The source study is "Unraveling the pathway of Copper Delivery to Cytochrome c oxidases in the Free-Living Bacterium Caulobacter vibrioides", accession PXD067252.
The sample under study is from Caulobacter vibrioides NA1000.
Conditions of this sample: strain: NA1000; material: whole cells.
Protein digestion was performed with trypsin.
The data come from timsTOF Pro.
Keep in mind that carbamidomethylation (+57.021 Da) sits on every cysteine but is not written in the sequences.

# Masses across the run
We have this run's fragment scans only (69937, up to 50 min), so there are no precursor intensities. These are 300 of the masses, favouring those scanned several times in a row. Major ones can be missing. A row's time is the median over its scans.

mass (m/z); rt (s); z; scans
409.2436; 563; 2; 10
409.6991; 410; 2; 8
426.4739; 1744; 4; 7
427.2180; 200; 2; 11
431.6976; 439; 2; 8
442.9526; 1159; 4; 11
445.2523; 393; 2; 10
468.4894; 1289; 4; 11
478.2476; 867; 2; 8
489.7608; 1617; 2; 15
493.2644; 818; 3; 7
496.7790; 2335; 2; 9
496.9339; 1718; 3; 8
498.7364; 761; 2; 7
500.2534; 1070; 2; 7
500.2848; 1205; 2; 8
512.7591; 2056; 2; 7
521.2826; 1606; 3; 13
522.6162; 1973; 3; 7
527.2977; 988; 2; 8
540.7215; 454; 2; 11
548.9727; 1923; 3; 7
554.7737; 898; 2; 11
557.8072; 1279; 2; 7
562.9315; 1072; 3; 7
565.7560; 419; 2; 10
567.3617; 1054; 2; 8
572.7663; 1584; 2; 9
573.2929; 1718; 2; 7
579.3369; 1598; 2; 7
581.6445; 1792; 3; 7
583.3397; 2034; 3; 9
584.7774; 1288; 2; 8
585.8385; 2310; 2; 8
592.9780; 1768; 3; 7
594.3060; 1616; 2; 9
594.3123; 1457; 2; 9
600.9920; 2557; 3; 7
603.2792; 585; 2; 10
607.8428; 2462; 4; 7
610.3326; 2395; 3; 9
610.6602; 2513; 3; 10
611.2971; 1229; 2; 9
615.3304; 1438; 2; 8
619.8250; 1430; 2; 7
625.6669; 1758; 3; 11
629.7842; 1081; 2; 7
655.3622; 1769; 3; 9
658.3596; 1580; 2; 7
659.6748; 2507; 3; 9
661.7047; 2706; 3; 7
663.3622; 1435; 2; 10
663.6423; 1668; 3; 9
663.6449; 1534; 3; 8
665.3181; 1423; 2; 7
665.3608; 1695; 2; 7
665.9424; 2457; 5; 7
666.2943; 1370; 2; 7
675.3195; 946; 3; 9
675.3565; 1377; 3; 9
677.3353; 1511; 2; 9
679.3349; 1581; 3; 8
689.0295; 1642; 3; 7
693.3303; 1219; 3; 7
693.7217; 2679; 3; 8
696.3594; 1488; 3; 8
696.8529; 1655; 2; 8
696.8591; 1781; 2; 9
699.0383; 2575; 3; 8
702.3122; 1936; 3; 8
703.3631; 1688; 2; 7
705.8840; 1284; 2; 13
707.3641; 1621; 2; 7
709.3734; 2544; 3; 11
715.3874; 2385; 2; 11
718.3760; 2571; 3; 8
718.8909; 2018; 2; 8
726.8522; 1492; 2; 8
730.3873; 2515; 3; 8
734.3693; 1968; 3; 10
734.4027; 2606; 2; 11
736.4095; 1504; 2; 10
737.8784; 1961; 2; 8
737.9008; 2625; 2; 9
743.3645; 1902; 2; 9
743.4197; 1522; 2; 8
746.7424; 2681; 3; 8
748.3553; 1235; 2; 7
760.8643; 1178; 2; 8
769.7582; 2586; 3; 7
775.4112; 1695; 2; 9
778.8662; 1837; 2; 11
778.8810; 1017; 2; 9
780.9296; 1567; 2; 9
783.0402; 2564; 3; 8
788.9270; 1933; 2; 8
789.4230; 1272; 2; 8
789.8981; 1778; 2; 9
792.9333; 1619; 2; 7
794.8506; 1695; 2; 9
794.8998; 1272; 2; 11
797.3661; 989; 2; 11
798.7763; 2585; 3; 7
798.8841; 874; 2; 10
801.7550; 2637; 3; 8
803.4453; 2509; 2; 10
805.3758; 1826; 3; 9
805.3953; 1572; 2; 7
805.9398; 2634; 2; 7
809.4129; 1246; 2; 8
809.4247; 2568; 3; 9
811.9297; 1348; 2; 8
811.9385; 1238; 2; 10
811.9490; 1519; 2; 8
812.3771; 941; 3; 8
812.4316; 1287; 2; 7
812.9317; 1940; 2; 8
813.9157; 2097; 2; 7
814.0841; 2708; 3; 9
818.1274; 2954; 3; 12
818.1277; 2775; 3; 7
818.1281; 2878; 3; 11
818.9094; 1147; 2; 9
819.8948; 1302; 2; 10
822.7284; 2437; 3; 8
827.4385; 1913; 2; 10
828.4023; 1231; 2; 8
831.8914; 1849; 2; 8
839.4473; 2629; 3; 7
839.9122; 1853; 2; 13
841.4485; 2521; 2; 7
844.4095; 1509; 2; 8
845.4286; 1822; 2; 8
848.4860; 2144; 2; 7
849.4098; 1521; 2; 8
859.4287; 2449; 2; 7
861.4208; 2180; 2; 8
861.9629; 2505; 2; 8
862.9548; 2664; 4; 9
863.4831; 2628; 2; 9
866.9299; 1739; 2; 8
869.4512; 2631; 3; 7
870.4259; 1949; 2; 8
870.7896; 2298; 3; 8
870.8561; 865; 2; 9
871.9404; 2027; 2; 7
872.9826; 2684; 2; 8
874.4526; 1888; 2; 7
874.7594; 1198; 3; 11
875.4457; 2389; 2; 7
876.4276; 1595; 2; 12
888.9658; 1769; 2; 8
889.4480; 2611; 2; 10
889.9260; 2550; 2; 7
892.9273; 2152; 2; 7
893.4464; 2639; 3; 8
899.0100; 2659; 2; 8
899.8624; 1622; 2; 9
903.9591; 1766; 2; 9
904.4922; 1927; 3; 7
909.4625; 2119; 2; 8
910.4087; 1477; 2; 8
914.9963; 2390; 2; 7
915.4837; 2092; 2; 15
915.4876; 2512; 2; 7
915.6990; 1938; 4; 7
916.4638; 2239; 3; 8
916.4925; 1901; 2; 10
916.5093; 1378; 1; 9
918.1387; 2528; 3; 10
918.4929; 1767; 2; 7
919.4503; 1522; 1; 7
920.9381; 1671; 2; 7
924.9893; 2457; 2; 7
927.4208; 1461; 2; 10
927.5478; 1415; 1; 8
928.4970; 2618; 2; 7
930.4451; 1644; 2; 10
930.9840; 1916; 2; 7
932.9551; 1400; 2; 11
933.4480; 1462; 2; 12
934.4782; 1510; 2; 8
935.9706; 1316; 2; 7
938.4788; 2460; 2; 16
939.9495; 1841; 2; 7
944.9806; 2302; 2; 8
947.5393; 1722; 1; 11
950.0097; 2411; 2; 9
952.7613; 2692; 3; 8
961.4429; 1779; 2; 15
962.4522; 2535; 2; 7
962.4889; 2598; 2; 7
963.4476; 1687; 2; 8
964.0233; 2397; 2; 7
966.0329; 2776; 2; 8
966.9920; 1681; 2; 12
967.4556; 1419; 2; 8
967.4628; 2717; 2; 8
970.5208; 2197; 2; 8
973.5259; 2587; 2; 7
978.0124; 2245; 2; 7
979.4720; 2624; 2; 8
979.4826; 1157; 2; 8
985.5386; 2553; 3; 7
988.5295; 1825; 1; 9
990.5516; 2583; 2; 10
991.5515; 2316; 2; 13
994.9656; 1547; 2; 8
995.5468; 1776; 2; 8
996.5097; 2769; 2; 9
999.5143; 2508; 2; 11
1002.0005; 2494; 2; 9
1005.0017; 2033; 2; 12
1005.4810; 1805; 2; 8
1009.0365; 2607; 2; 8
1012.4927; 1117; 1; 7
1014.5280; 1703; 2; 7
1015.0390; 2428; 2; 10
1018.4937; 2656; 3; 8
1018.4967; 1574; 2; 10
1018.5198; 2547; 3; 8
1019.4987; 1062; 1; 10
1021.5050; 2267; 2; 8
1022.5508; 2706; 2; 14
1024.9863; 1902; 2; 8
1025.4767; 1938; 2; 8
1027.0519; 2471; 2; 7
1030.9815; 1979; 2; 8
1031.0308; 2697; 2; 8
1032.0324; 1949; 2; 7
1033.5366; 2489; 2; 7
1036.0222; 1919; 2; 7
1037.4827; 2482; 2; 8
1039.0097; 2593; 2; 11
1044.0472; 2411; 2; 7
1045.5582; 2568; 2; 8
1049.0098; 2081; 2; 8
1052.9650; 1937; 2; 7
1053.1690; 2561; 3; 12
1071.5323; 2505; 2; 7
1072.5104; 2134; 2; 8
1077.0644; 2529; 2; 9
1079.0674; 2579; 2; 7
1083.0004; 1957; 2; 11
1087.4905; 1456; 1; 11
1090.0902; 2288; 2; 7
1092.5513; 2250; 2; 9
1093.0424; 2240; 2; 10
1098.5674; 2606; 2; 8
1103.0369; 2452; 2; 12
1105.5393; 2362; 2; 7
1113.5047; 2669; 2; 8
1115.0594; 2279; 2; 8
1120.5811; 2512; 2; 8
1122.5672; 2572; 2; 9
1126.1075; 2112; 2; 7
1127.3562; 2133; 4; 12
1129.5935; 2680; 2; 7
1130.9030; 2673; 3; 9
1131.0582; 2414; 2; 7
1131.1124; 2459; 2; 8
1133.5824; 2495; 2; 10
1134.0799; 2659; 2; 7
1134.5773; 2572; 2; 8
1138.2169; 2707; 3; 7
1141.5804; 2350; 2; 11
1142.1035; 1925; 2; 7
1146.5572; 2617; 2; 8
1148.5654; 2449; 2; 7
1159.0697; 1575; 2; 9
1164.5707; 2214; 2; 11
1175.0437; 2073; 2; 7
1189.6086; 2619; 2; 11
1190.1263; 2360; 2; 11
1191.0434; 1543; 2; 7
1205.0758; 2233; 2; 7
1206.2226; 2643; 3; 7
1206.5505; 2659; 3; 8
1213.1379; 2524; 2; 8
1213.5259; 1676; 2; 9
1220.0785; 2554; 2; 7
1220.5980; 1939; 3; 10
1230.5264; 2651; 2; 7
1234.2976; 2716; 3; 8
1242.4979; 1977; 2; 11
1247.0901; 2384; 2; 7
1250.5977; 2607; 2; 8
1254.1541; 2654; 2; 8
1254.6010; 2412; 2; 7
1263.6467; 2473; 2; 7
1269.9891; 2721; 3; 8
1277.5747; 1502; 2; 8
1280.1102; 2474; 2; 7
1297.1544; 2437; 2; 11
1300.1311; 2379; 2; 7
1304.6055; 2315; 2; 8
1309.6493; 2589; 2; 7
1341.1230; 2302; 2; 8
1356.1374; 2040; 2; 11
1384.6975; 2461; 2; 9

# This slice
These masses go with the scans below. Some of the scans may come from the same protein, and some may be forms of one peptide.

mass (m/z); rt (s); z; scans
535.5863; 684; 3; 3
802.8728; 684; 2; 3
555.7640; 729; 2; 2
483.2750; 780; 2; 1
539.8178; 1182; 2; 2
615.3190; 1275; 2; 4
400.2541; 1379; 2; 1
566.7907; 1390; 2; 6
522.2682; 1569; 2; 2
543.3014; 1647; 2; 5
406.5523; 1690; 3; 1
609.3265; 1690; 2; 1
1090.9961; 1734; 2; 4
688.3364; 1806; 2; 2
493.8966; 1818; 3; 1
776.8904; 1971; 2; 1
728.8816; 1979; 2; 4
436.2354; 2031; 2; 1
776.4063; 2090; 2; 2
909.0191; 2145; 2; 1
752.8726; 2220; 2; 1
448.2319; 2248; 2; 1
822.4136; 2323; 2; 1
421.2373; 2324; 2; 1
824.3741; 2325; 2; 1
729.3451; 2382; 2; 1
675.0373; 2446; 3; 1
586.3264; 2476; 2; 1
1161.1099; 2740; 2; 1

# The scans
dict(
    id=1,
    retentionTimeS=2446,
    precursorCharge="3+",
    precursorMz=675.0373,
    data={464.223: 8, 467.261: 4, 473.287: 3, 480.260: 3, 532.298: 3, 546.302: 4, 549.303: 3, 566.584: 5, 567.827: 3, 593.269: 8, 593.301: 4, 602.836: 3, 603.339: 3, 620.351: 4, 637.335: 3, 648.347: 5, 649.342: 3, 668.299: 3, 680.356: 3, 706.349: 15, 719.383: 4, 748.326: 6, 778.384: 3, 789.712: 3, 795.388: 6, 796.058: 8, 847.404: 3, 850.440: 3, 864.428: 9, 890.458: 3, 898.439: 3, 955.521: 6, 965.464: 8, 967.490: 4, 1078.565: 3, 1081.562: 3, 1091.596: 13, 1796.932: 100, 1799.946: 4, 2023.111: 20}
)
What each peak is: 464.223 [y4] | 593.269 [y5] | 706.349 [y6] | 864.428 [y8] | 965.464 [y9] | 1078.565 [y10] | 850.440 [y16++] | 1796.932 [y17] | 955.521 [y18++] | 473.287 [b9++] | 847.404 [y8-NH3] | 890.458 [y17-NH3++] | 648.347 [internal-PDKVHA]
Peptide call: IIPDKVHAAITSAIEGMTR
Assignment confidence: almost certain, 99%

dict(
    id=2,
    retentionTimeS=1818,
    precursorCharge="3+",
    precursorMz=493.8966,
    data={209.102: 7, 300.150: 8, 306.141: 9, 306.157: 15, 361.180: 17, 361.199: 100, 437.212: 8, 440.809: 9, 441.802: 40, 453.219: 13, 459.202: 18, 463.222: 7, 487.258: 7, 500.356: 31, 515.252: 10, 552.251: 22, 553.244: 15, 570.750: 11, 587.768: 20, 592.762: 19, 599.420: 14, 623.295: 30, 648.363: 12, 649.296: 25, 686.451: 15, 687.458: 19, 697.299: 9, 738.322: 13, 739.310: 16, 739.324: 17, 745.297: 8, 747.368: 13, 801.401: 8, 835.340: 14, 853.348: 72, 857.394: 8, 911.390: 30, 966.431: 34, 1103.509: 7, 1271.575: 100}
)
What each peak is: 361.199 [y2] | 623.295 [y4] | 738.322 [y5] | 853.348 [y6] | 966.431 [y7] | 552.251 [y8++] | 587.768 [y9++] | 1271.575 [y10] | 209.102 [b2] | 306.157 [b3] | 857.394 [b8] | 459.202 [y3-NH3] | 835.340 [y6-H2O] | 437.212 [internal-AHLD] | 649.296 [internal-PAHLDD]
Peptide call: AHPAHLDDFDWR
Assignment confidence: almost certain, 99%

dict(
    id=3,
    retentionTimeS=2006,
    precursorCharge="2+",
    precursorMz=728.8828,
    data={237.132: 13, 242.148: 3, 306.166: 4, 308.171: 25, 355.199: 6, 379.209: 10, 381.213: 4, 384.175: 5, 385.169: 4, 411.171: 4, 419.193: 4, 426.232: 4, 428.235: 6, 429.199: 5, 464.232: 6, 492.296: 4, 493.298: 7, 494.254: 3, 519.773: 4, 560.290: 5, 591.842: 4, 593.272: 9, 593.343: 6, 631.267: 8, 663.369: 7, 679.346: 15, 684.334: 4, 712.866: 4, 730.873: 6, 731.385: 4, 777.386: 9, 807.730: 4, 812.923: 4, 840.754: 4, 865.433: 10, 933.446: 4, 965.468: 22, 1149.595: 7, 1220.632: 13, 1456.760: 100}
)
Compared with scan 1, the neutral mass is about 566.34 Da lighter. Recurring here: scan 1's y4, y5 and y9.
What each peak is: 464.232 [y4] | 593.272 [y5] | 777.386 [y7] | 965.468 [y9] | 1149.595 [y11] | 1220.632 [y12] | 679.346 [y13++] | 237.132 [b2] | 308.171 [b3] | 379.209 [b4] | 492.296 [b5] | 593.343 [b6] | 1456.760 [prec]
Peptide call: VHAAITSAIEGMTR
Assignment confidence: almost certain, 99%

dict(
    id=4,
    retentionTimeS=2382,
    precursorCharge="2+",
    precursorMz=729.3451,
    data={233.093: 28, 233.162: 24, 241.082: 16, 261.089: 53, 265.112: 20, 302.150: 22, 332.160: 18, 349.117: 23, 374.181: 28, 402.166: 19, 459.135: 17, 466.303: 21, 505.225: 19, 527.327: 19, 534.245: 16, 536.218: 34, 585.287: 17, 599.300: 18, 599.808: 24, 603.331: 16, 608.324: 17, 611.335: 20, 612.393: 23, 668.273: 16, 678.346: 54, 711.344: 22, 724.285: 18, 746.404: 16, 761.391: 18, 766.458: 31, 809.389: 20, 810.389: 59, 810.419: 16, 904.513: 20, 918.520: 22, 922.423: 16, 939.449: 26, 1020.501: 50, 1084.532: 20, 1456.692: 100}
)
What each peak is: 678.346 [y6] | 809.389 [y7] | 1084.532 [y9] | 599.300 [y10++] | 261.089 [b2] | 374.181 [b3] | 534.245 [y9-NH3++] | 233.093 [a2]
Peptide call: MEIFQMSM(+15.99)LSPK
Assignment confidence: highly likely, 90%

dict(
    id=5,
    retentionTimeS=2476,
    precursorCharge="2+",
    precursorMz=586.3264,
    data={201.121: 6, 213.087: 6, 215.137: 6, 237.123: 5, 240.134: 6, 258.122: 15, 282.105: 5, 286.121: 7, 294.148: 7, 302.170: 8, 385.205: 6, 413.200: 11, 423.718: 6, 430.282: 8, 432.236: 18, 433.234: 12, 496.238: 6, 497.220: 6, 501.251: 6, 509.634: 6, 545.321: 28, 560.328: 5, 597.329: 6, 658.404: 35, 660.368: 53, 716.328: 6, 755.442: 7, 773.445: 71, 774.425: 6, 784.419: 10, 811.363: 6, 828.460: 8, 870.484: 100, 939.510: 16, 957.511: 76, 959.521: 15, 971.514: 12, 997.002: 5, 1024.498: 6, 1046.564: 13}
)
What each peak is: 432.236 [y3] | 545.321 [y4] | 658.404 [y5] | 773.445 [y6] | 870.484 [y7] | 957.511 [y8] | 215.137 [b2] | 302.170 [b3] | 939.510 [y8-H2O] | 496.238 [b5-H2O] | 213.087 [internal-PD] | 258.122 [internal-AW] | 413.200 [internal-LSPD]
Peptide call: TLSPDLLAWR
Assignment confidence: almost certain, 99%

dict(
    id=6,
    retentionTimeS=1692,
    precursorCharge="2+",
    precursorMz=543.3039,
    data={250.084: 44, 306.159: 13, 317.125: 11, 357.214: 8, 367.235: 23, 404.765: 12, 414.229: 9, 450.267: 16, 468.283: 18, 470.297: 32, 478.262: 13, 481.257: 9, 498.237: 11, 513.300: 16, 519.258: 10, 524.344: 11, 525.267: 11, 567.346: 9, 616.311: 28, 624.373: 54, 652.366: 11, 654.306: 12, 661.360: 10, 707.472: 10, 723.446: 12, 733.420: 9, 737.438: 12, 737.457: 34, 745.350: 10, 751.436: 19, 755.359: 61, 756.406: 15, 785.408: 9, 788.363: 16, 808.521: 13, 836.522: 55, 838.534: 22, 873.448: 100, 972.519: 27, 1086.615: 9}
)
What each peak is: 250.084 [y2] | 519.258 [y5] | 616.311 [y6] | 745.350 [y7] | 873.448 [y8] | 972.519 [y9] | 470.297 [b4] | 567.346 [b5] | 737.457 [b7] | 836.522 [b8] | 317.125 [internal-GVC] | 357.214 [internal-VKE] | 367.235 [internal-PIGV] | 468.283 [internal-KEPI]
Peptide call: IVKEPIGVCA
Assignment confidence: almost certain, 99%

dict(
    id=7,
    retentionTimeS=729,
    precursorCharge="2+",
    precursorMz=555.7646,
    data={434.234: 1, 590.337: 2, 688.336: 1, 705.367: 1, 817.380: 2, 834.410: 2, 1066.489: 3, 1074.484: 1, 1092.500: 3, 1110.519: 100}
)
What each peak is: 434.234 [y4] | 590.337 [y5] | 705.367 [y6] | 834.410 [y7] | 688.336 [y6-NH3] | 817.380 [y7-NH3] | 1110.519 [prec]
Peptide call: FEEDRGTTR
Assignment confidence: highly likely, 90%

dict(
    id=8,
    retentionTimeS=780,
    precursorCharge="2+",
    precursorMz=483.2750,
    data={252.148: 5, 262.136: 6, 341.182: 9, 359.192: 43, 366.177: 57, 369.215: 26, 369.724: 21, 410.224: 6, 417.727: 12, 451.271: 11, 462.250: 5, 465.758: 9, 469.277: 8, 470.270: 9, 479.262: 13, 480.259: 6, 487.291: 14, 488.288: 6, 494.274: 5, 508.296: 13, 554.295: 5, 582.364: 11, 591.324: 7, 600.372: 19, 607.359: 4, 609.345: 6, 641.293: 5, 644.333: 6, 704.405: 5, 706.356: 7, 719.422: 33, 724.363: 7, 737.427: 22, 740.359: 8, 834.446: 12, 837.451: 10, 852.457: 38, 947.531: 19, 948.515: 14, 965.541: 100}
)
What each peak is: 262.136 [y2] | 359.192 [y3] | 487.291 [y4] | 600.372 [y5] | 737.427 [y6] | 369.215 [y6++] | 852.457 [y7] | 366.177 [b3] | 479.262 [b4] | 607.359 [b5] | 704.405 [b6] | 410.224 [b7++] | 341.182 [y3-H2O] | 469.277 [y4-H2O] | 470.270 [y4-NH3] | 582.364 [y5-H2O] | 719.422 [y6-H2O] | 834.446 [y7-H2O] | 417.727 [y7-H2O++] | 965.541 [prec] | 494.274 [internal-DHIK]
Peptide call: LDHIKPDK
Assignment confidence: almost certain, 99%

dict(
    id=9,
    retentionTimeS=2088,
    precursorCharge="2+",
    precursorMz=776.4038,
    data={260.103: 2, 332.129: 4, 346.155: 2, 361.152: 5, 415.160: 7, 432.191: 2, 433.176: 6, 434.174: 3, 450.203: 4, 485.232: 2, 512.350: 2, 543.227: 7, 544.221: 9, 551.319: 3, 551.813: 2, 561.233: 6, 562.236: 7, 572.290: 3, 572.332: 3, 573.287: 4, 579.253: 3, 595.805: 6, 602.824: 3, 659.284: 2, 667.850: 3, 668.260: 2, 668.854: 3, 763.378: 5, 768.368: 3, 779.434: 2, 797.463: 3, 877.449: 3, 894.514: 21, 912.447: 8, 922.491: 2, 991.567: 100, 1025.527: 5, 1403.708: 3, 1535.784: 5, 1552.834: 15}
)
What each peak is: 797.463 [y8] | 894.514 [y9] | 991.567 [y10] | 332.129 [b3] | 433.176 [b4] | 561.233 [b5] | 667.850 [y13-NH3++] | 415.160 [b4-H2O] | 543.227 [b5-H2O] | 361.152 [internal-MTQ]
Peptide call: AEMTQPPGPLNGLAR
Assignment confidence: highly likely, 90%

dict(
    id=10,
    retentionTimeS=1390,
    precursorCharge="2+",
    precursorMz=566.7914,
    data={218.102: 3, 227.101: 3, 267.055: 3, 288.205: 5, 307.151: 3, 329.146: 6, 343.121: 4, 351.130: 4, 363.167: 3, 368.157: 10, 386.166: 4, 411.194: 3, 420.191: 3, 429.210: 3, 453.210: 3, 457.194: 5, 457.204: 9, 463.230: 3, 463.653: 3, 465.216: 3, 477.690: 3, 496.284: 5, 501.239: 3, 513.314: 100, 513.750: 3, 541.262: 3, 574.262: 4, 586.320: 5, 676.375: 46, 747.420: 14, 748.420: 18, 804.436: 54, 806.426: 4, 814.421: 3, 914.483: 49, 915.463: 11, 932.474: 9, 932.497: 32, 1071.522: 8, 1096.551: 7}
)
What each peak is: 288.205 [y2] | 513.314 [y4] | 676.375 [y5] | 747.420 [y6] | 804.436 [y7] | 932.497 [y8] | 329.146 [b3] | 386.166 [b4] | 457.204 [b5] | 496.284 [y4-NH3] | 915.463 [y8-NH3] | 368.157 [b4-H2O] | 429.210 [a5] | 420.191 [internal-QGAY]
Peptide call: AEQGAYPQLR
Assignment confidence: almost certain, 99%

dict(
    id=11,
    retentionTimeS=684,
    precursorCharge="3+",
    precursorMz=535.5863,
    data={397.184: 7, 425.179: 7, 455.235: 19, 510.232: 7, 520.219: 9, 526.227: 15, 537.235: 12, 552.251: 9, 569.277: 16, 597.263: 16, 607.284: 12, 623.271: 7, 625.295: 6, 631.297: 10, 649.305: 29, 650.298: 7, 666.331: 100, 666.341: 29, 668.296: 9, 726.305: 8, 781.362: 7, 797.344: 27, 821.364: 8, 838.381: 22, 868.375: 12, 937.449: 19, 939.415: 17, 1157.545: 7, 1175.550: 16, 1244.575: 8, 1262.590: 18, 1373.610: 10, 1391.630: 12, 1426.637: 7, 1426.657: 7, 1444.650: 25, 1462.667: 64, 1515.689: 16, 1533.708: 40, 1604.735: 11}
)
What each peak is: 455.235 [y4] | 569.277 [y5] | 666.331 [y6] | 781.362 [y7] | 838.381 [y8] | 937.449 [y9] | 1175.550 [y11] | 1262.590 [y12] | 1391.630 [y13] | 1462.667 [y14] | 1533.708 [y15] | 668.296 [b7] | 939.415 [b10] | 552.251 [y5-NH3] | 649.305 [y6-NH3] | 821.364 [y8-NH3] | 1157.545 [y11-H2O] | 1244.575 [y12-H2O] | 1373.610 [y13-H2O] | 1444.650 [y14-H2O] | 1515.689 [y15-H2O] | 650.298 [b7-H2O] | 1604.735 [prec] | 425.179 [internal-AESH]
Peptide call: AAAESHTVGDPNGNHK
Assignment confidence: almost certain, 99%

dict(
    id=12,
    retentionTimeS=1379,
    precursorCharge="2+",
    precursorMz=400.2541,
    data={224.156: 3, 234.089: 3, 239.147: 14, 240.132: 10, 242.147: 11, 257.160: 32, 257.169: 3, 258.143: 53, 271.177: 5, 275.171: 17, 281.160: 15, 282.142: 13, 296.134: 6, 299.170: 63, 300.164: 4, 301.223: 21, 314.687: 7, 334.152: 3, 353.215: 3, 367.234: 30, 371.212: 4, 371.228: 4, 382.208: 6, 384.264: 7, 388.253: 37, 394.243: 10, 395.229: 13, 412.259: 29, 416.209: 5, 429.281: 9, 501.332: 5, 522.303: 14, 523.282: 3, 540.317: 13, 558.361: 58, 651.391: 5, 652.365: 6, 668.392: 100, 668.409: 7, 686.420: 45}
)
What each peak is: 275.171 [y2] | 388.253 [y3] | 501.332 [y4] | 558.361 [y5] | 686.420 [y6] | 242.147 [b2] | 299.170 [b3] | 412.259 [b4] | 257.160 [y2-H2O] | 258.143 [y2-NH3] | 371.228 [y3-NH3] | 281.160 [b3-H2O] | 282.142 [b3-NH3] | 394.243 [b4-H2O] | 395.229 [b4-NH3] | 271.177 [a3]
Peptide call: IQGLIQK
Assignment confidence: almost certain, 99%

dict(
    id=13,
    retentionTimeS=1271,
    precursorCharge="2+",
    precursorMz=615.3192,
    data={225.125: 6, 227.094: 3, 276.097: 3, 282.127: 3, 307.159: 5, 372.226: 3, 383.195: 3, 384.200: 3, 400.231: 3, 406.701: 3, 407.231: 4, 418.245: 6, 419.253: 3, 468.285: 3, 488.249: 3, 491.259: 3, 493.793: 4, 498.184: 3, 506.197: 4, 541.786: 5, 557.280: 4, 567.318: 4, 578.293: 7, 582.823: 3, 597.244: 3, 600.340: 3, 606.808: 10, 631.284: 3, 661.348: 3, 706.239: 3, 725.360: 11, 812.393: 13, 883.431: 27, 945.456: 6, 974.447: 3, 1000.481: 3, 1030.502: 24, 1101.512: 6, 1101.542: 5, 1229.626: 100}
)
What each peak is: 491.259 [y4] | 578.293 [y5] | 725.360 [y6] | 812.393 [y7] | 406.701 [y7++] | 883.431 [y8] | 1030.502 [y9] | 1101.542 [y10] | 418.245 [b4] | 400.231 [b4-H2O] | 488.249 [b5-NH3] | 606.808 [prec-NH3++] | 1229.626 [prec]
Peptide call: KAFASFSQTSR
Assignment confidence: almost certain, 99%

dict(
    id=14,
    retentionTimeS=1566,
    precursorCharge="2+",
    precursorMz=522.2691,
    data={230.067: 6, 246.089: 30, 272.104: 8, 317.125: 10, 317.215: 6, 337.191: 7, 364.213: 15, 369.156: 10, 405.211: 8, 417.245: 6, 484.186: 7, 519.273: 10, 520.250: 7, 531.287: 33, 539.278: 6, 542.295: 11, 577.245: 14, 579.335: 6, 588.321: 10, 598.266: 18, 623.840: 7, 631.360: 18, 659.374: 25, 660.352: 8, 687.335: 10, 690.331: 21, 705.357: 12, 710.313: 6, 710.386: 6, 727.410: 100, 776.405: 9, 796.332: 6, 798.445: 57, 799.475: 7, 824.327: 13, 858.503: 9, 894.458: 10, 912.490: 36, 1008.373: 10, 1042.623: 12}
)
What each peak is: 417.245 [y3] | 531.287 [y4] | 727.410 [y6] | 364.213 [y6++] | 798.445 [y7] | 912.490 [y8] | 246.089 [b2] | 317.125 [b3] | 710.386 [y6-NH3]
Peptide call: MNAPVNELR
Assignment confidence: almost certain, 99%
Probably mixed in: KFEDAIAKGDVAVAK, 3+, precursor 521.29. Ions: 405.211 [b3] | 659.374 [y7] | 858.503 [y9] | 1042.623 [y11]

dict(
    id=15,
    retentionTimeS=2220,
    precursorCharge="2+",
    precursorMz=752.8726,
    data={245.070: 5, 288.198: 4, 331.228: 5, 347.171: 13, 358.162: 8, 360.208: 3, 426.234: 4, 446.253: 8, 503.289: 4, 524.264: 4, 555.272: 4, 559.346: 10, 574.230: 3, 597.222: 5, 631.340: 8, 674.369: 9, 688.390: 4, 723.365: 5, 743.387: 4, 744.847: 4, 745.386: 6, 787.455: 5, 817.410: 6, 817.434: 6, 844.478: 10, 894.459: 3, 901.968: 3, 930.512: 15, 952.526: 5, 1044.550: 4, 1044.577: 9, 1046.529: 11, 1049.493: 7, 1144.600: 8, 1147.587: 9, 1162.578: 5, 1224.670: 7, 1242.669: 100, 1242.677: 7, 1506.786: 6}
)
What each peak is: 331.228 [y3] | 446.253 [y4] | 559.346 [y5] | 674.369 [y6] | 787.455 [y7] | 844.478 [y8] | 1046.529 [y10] | 1147.587 [y11] | 358.162 [b3] | 574.230 [b5]
Peptide call: LDETDSGLDIDALK
Assignment confidence: almost certain, 99%

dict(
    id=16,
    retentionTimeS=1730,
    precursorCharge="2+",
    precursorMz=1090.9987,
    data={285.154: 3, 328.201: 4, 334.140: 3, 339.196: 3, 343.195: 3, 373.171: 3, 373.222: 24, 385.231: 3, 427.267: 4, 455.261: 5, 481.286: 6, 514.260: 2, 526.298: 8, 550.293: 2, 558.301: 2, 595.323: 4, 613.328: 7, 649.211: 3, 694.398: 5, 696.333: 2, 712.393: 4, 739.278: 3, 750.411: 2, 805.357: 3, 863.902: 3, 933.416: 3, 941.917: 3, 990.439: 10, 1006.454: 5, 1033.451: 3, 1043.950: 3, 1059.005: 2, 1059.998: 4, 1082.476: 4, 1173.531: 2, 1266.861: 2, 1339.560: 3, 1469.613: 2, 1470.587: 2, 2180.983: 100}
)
What each peak is: 373.222 [y3] | 558.301 [y5] | 805.357 [y7] | 933.416 [y8] | 990.439 [y9] | 1469.613 [y13] | 285.154 [b4] | 455.261 [b6] | 526.298 [b7] | 613.328 [b8] | 712.393 [b9] | 595.323 [b8-H2O] | 694.398 [b9-H2O] | 1173.531 [b13-H2O] | 427.267 [a6] | 1082.476 [prec-NH3++] | 2180.983 [prec]
Peptide call: AVGGGIASVMM(+15.99)NSGQSCNAPTR
Assignment confidence: about even, 50%
Next best: AVGGGIASVM(+15.99)MNSGQSCNAPTR (less likely, 35%)

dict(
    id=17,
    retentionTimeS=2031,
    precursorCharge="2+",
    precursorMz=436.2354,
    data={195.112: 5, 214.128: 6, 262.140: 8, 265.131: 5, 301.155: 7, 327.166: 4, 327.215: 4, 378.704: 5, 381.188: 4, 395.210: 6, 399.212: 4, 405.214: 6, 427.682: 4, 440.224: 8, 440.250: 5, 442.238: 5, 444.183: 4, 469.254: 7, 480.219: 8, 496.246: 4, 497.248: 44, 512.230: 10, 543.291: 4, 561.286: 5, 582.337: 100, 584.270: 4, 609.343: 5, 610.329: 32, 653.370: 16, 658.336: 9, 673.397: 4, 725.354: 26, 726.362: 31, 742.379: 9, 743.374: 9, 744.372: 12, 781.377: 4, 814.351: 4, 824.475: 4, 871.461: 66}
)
What each peak is: 262.140 [y2] | 561.286 [y5] | 658.336 [y6] | 214.128 [b2] | 440.224 [b4] | 497.248 [b5] | 610.329 [b6] | 725.354 [b7] | 399.212 [y7-NH3++] | 480.219 [b5-NH3] | 469.254 [a5] | 582.337 [a6] | 871.461 [prec] | 512.230 [internal-PEGLD]
Peptide call: GRPEGLDK
Assignment confidence: almost certain, 99%

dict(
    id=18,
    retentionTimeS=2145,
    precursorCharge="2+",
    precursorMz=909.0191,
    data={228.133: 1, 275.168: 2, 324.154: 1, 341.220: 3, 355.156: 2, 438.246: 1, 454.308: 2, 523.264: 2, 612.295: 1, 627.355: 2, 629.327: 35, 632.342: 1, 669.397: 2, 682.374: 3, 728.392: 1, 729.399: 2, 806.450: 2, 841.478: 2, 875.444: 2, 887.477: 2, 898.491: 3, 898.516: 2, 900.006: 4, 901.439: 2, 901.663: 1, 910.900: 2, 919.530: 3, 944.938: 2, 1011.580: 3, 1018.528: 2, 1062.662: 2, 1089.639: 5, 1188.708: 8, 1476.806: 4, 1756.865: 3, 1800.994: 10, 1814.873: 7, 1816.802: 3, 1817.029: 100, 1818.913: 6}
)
What each peak is: 275.168 [y2] | 629.327 [y5] | 728.392 [y6] | 841.478 [y7] | 898.491 [y8] | 1011.580 [y9] | 682.374 [y12++] | 1476.806 [y13] | 228.133 [b2] | 341.220 [b3] | 454.308 [b4] | 669.397 [b6] | 806.450 [b7] | 919.530 [b8] | 1089.639 [b10] | 1188.708 [b11] | 612.295 [y5-NH3] | 900.006 [prec-H2O++] | 1817.029 [prec]
Peptide call: VQIINTHLGLVPQEQK
Assignment confidence: almost certain, 99%

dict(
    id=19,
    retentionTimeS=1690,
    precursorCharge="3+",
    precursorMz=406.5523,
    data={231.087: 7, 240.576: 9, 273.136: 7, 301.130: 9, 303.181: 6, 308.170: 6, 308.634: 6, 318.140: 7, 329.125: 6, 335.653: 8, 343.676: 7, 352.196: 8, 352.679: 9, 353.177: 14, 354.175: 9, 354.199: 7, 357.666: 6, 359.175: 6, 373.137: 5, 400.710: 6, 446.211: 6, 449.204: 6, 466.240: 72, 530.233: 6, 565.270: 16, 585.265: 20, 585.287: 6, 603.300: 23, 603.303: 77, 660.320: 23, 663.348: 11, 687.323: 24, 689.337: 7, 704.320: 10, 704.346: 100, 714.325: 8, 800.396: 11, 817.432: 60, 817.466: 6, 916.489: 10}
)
What each peak is: 303.181 [y2] | 466.240 [y3] | 603.300 [y4] | 704.346 [y5] | 352.679 [y5++] | 817.432 [y6] | 916.489 [y7] | 585.287 [y4-H2O] | 687.323 [y5-NH3] | 343.676 [y5-H2O++] | 800.396 [y6-NH3] | 400.710 [y6-NH3++] | 273.136 [internal-HY-CO] | 301.130 [internal-HY] | 352.196 [internal-ITH] | 530.233 [internal-THYQ]
Peptide call: GMLVITHYQR
Assignment confidence: almost certain, 99%

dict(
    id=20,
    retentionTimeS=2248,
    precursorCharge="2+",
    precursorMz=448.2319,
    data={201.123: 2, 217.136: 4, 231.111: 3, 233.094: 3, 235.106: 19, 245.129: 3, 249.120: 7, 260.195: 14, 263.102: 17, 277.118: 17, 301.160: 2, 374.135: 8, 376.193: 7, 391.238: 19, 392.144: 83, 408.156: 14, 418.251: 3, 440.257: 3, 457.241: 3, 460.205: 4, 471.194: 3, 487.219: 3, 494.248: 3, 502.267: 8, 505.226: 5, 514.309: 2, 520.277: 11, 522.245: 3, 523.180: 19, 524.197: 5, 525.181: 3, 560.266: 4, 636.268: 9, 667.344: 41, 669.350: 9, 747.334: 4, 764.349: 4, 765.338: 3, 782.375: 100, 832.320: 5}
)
What each peak is: 260.195 [y2] | 391.238 [y3] | 520.277 [y4] | 667.344 [y5] | 782.375 [y6] | 505.226 [b4] | 636.268 [b5] | 502.267 [y4-H2O] | 765.338 [y6-NH3] | 487.219 [b4-H2O] | 201.123 [a2] | 217.136 [internal-ML-CO] | 235.106 [internal-DF-CO] | 245.129 [internal-ML] | 263.102 [internal-DF] | 277.118 [internal-FE] | 374.135 [internal-DFE-H2O] | 392.144 [internal-DFE] | 408.156 [internal-FEM] | 523.180 [internal-DFEM]
Peptide call: IDFEMLK
Assignment confidence: almost certain, 99%

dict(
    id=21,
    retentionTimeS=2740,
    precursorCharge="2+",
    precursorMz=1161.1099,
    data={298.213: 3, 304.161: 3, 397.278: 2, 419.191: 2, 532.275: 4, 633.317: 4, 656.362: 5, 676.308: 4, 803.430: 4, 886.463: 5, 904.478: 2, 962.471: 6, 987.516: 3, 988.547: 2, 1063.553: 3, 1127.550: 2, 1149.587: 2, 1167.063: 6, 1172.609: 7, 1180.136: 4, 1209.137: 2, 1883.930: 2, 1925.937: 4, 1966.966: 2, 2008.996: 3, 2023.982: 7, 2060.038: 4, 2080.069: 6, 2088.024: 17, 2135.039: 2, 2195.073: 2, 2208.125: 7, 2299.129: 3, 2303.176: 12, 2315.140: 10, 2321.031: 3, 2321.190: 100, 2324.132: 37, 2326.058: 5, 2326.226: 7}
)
What each peak is: 304.161 [y2] | 419.191 [y3] | 532.275 [y4] | 633.317 [y5] | 962.471 [y8] | 1172.609 [y10] | 2023.982 [y19] | 298.213 [b3] | 397.278 [b4] | 656.362 [b7] | 803.430 [b8] | 904.478 [b9] | 1149.587 [b12] | 886.463 [b9-H2O] | 987.516 [b10-H2O] | 2321.190 [prec]
Peptide call: ALLVGSDFTTGSPLTDLTLDER
Assignment confidence: highly likely, 90%

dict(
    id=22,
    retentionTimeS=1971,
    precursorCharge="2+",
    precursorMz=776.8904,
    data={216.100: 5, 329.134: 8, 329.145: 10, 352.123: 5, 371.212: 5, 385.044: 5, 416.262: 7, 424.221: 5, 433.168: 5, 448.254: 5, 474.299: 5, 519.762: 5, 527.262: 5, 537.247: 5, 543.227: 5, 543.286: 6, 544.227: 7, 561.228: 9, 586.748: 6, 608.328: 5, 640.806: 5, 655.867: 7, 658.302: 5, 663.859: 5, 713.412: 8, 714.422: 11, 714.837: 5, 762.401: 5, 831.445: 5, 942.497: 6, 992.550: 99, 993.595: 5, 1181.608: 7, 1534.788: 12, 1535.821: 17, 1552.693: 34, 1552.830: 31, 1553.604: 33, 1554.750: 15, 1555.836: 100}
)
Compared with scan 9, this peptide measures about 0.97 Da heavier. Recurring here: scan 9's b4 and b5. Shifted by that mass: scan 9's y10 to 992.550.
What each peak is: 416.262 [y4] | 371.212 [y7++] | 448.254 [y9++] | 992.550 [y10] | 433.168 [b4] | 561.228 [b5] | 543.227 [b5-H2O]
Peptide call: AEMTQPPGPLN(+0.98)GLAR
Assignment confidence: more likely than not, 70%

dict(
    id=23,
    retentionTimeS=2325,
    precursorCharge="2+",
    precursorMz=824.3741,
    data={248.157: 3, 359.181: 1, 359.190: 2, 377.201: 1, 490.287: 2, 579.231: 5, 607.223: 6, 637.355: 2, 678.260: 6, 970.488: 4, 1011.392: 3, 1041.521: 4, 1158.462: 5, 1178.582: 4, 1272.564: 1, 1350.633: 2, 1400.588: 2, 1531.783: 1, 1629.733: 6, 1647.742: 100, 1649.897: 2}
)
What each peak is: 248.157 [y2] | 377.201 [y3] | 490.287 [y4] | 637.355 [y5] | 970.488 [y8] | 1041.521 [y9] | 1178.582 [y10] | 1350.633 [y12] | 607.223 [b5] | 678.260 [b6] | 1011.392 [b9] | 1158.462 [b10] | 1400.588 [b12] | 359.190 [y3-H2O] | 579.231 [a5] | 1647.742 [prec]
Peptide call: (-18.01)-EWGDHAFGEFLETK
Assignment confidence: more likely than not, 70%

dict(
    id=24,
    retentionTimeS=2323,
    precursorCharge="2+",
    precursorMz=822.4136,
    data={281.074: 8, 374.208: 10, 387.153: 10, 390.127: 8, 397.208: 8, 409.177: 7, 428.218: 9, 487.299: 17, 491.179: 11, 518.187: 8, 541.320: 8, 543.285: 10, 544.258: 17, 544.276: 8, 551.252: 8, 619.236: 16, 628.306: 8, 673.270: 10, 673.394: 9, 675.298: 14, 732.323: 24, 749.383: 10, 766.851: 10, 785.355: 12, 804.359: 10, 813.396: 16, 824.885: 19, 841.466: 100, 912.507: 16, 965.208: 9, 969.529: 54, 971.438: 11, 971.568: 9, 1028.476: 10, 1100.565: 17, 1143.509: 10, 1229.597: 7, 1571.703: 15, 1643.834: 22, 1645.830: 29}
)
What each peak is: 374.208 [y3] | 487.299 [y4] | 841.466 [y7] | 912.507 [y8] | 969.529 [y9] | 1100.565 [y10] | 1229.597 [y11] | 544.258 [b5] | 675.298 [b6] | 732.323 [b7] | 971.438 [b10] | 397.208 [b4-H2O] | 785.355 [b8-H2O] | 813.396 [prec-H2O++] | 491.179 [internal-TEEM]
Peptide call: AITEEMGAPAWLAQR
Assignment confidence: almost certain, 99%

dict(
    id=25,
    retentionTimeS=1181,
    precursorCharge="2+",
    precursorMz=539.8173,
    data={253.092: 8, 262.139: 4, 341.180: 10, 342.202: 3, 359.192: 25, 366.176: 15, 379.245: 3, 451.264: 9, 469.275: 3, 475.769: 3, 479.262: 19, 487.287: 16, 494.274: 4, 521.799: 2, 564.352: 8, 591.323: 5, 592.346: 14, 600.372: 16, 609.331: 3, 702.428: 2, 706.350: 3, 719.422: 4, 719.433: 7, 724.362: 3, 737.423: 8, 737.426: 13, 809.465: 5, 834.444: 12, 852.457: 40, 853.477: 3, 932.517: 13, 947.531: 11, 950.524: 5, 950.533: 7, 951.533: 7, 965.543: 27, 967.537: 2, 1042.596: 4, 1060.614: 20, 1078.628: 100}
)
Compared with scan 8, the neutral mass is about 113.08 Da heavier. The peaks in common include scan 8's y2, y3, y4, y5, y6 and y7. Shifted by that mass: that scan's b3 to 479.262 (b4 here), b4 to 592.346 (b5 here).
What each peak is: 262.139 [y2] | 359.192 [y3] | 487.287 [y4] | 600.372 [y5] | 737.426 [y6] | 852.457 [y7] | 965.543 [y8] | 342.202 [b3] | 479.262 [b4] | 592.346 [b5] | 932.517 [b8] | 341.180 [y3-H2O] | 469.275 [y4-H2O] | 719.422 [y6-H2O] | 834.444 [y7-H2O] | 947.531 [y8-H2O] | 702.428 [b6-H2O] | 451.264 [a4] | 564.352 [a5] | 1078.628 [prec] | 253.092 [internal-DH] | 366.176 [internal-LDH] | 379.245 [internal-HIK] | 494.274 [internal-DHIK]
Peptide call: LLDHIKPDK
Assignment confidence: almost certain, 99%

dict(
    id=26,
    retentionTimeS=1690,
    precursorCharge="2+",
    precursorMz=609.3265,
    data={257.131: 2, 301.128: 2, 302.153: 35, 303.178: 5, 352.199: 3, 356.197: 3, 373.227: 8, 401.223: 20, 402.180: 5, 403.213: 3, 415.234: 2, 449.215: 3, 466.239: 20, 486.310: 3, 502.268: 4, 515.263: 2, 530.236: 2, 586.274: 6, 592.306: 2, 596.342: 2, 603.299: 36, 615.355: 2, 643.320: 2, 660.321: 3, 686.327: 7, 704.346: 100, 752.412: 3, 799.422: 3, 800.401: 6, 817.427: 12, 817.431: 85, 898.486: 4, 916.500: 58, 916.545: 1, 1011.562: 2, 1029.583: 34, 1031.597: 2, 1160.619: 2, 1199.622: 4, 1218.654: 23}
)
Same neutral mass as scan 19, at another charge and at about the same time. Recurring here: scan 19's y2, y3, y4, y5, y6 and y7.
What each peak is: 303.178 [y2] | 466.239 [y3] | 603.299 [y4] | 704.346 [y5] | 817.431 [y6] | 916.500 [y7] | 1029.583 [y8] | 1160.619 [y9] | 302.153 [b3] | 401.223 [b4] | 615.355 [b6] | 752.412 [b7] | 449.215 [y3-NH3] | 586.274 [y4-NH3] | 799.422 [y6-H2O] | 800.401 [y6-NH3] | 898.486 [y7-H2O] | 373.227 [a4] | 301.128 [internal-HY] | 352.199 [internal-ITH] | 402.180 [internal-THY] | 515.263 [internal-ITHY] | 530.236 [internal-THYQ]
Peptide call: GMLVITHYQR
Assignment confidence: almost certain, 99%

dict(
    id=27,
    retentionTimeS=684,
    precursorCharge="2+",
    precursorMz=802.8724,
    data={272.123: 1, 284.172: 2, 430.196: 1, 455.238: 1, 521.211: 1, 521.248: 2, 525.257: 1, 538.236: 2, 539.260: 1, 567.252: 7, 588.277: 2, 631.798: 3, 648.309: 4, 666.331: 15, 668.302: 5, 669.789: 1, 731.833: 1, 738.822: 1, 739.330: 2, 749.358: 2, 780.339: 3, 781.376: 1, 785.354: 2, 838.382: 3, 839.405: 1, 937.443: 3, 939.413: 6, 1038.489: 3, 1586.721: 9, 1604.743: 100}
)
Same neutral mass as scan 11, in a different charge state and at about the same time. Shared peaks include that scan's b7, b10, y4, y6, y8 and y9.
What each peak is: 284.172 [y2] | 455.238 [y4] | 666.331 [y6] | 838.382 [y8] | 937.443 [y9] | 1038.489 [y10] | 588.277 [y11++] | 631.798 [y12++] | 731.833 [y14++] | 430.196 [b5] | 567.252 [b6] | 668.302 [b7] | 939.413 [b10] | 749.358 [b8-H2O] | 539.260 [a6] | 1604.743 [prec] | 272.123 [internal-AAE]
Peptide call: AAAESHTVGDPNGNHK
Assignment confidence: almost certain, 99%

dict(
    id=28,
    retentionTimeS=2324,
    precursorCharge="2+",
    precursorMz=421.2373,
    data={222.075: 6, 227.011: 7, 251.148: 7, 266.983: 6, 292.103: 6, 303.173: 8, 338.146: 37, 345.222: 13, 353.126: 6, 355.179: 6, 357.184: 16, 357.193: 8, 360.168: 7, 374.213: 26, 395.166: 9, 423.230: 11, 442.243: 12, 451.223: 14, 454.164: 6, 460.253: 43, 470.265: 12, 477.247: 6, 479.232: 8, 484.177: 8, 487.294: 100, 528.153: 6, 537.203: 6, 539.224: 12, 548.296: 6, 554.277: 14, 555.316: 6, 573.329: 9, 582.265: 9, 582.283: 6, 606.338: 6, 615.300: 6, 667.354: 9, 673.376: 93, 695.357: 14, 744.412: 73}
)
What each peak is: 303.173 [y2] | 374.213 [y3] | 487.294 [y4] | 673.376 [y5] | 744.412 [y6] | 355.179 [b3] | 667.354 [b6] | 357.184 [y3-NH3] | 470.265 [y4-NH3] | 442.243 [internal-AWLA]
Peptide call: PAWLAQR
Assignment confidence: almost certain, 99%

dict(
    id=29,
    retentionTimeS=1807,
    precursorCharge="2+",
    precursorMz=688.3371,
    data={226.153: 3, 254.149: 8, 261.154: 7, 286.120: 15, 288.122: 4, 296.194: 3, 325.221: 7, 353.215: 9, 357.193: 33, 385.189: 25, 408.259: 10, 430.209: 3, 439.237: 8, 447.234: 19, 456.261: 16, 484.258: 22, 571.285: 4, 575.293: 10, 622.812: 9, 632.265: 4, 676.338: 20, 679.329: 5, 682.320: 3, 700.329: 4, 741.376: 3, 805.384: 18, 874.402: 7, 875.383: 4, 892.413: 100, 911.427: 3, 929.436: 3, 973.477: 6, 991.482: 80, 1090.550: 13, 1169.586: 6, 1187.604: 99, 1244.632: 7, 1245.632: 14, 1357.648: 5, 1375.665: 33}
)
What each peak is: 261.154 [y2] | 447.234 [y3] | 575.293 [y4] | 676.338 [y5] | 805.384 [y6] | 892.413 [y7] | 991.482 [y8] | 1090.550 [y9] | 1187.604 [y10] | 1244.632 [y11] | 622.812 [y11++] | 286.120 [b3] | 385.189 [b4] | 484.258 [b5] | 571.285 [b6] | 700.329 [b7] | 929.436 [b9] | 430.209 [y3-NH3] | 874.402 [y7-H2O] | 875.383 [y7-NH3] | 973.477 [y8-H2O] | 1169.586 [y10-H2O] | 682.320 [b7-H2O] | 911.427 [b9-H2O] | 357.193 [a4] | 456.261 [a5] | 679.329 [prec-H2O++] | 1375.665 [prec] | 254.149 [internal-GPV] | 296.194 [internal-PVV] | 353.215 [internal-GPVV]
Peptide call: MGPVVSETQWNK
Assignment confidence: almost certain, 99%

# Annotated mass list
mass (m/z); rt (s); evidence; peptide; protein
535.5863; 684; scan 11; AAAESHTVGDPNGNHK; Aldehyde dehydrogenase (A0A0H3C6U9)
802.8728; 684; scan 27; AAAESHTVGDPNGNHK; Aldehyde dehydrogenase (A0A0H3C6U9)
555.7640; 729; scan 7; FEEDRGTTR; Aldehyde dehydrogenase (A0A0H3C6U9)
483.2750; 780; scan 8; LDHIKPDK; sufC
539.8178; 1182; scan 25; LLDHIKPDK; sufC
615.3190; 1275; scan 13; KAFASFSQTSR; Aldehyde dehydrogenase (A0A0H3C6U9)
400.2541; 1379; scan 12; IQGLIQK; Aldehyde dehydrogenase (A0A0H3C6U9)
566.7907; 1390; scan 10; AEQGAYPQLR; EcsC family protein (A0A0H3CAB3)
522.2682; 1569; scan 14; MNAPVNELR; hfsG
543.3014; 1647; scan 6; IVKEPIGVCA; Aldehyde dehydrogenase (A0A0H3C6U9)
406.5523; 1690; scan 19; GMLVITHYQR; sufC
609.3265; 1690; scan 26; GMLVITHYQR; sufC
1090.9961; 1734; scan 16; AVGGGIASVMM(+15.99)NSGQSCNAPTR (site uncertain); a variant or close relative of Aldehyde dehydrogenase (A0A0H3C6U9)
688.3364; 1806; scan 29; MGPVVSETQWNK; Aldehyde dehydrogenase (A0A0H3C6U9)
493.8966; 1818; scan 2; AHPAHLDDFDWR; EcsC family protein (A0A0H3CAB3)
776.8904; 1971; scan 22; AEMTQPPGPLN(+0.98)GLAR (uncertain); EcsC family protein (A0A0H3CAB3), if the peptide is right
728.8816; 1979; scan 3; VHAAITSAIEGMTR; EcsC family protein (A0A0H3CAB3)
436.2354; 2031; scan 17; GRPEGLDK; Aldehyde dehydrogenase (A0A0H3C6U9)
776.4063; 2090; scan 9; AEMTQPPGPLNGLAR; EcsC family protein (A0A0H3CAB3)
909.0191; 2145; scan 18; VQIINTHLGLVPQEQK; Endonuclease/exonuclease/phosphatase family protein (A0A0H3C408)
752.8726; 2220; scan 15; LDETDSGLDIDALK; sufC
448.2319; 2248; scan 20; IDFEMLK; sufC
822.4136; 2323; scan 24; AITEEMGAPAWLAQR; Aldehyde dehydrogenase (A0A0H3C6U9)
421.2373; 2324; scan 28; PAWLAQR; Aldehyde dehydrogenase (A0A0H3C6U9)
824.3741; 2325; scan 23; (-18.01)-EWGDHAFGEFLETK (uncertain); Aldehyde dehydrogenase (A0A0H3C6U9), if the peptide is right
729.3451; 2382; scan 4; MEIFQMSM(+15.99)LSPK; sufC
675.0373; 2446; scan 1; IIPDKVHAAITSAIEGMTR; EcsC family protein (A0A0H3CAB3)
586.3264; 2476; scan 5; TLSPDLLAWR; EcsC family protein (A0A0H3CAB3)
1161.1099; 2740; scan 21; ALLVGSDFTTGSPLTDLTLDER; EcsC family protein (A0A0H3CAB3)

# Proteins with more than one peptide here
- Scans 1, 2, 3, 5, 9, 10 and 21: 7 peptides of EcsC family protein (CCNA_01786, A0A0H3CAB3). These scans cover residues 2-26, 35-75, 168-179 and 229-238 of its 246 residues. Scan 22 may belong here too.
- Scans 4, 8, 15, 19, 20, 25 and 26: 6 peptides of ATP-dependent transporter SufC (sufC, A0A0H3C8K7). These scans cover residues 133-139, 154-165, 169-182 and 197-215 of its 249 residues.
- Scans 6, 7, 11, 12, 13, 16, 17, 24, 27, 28 and 29: 10 peptides of Aldehyde dehydrogenase (CCNA_00424, A0A0H3C6U9) or of its close relatives. Scan 23 may belong here too.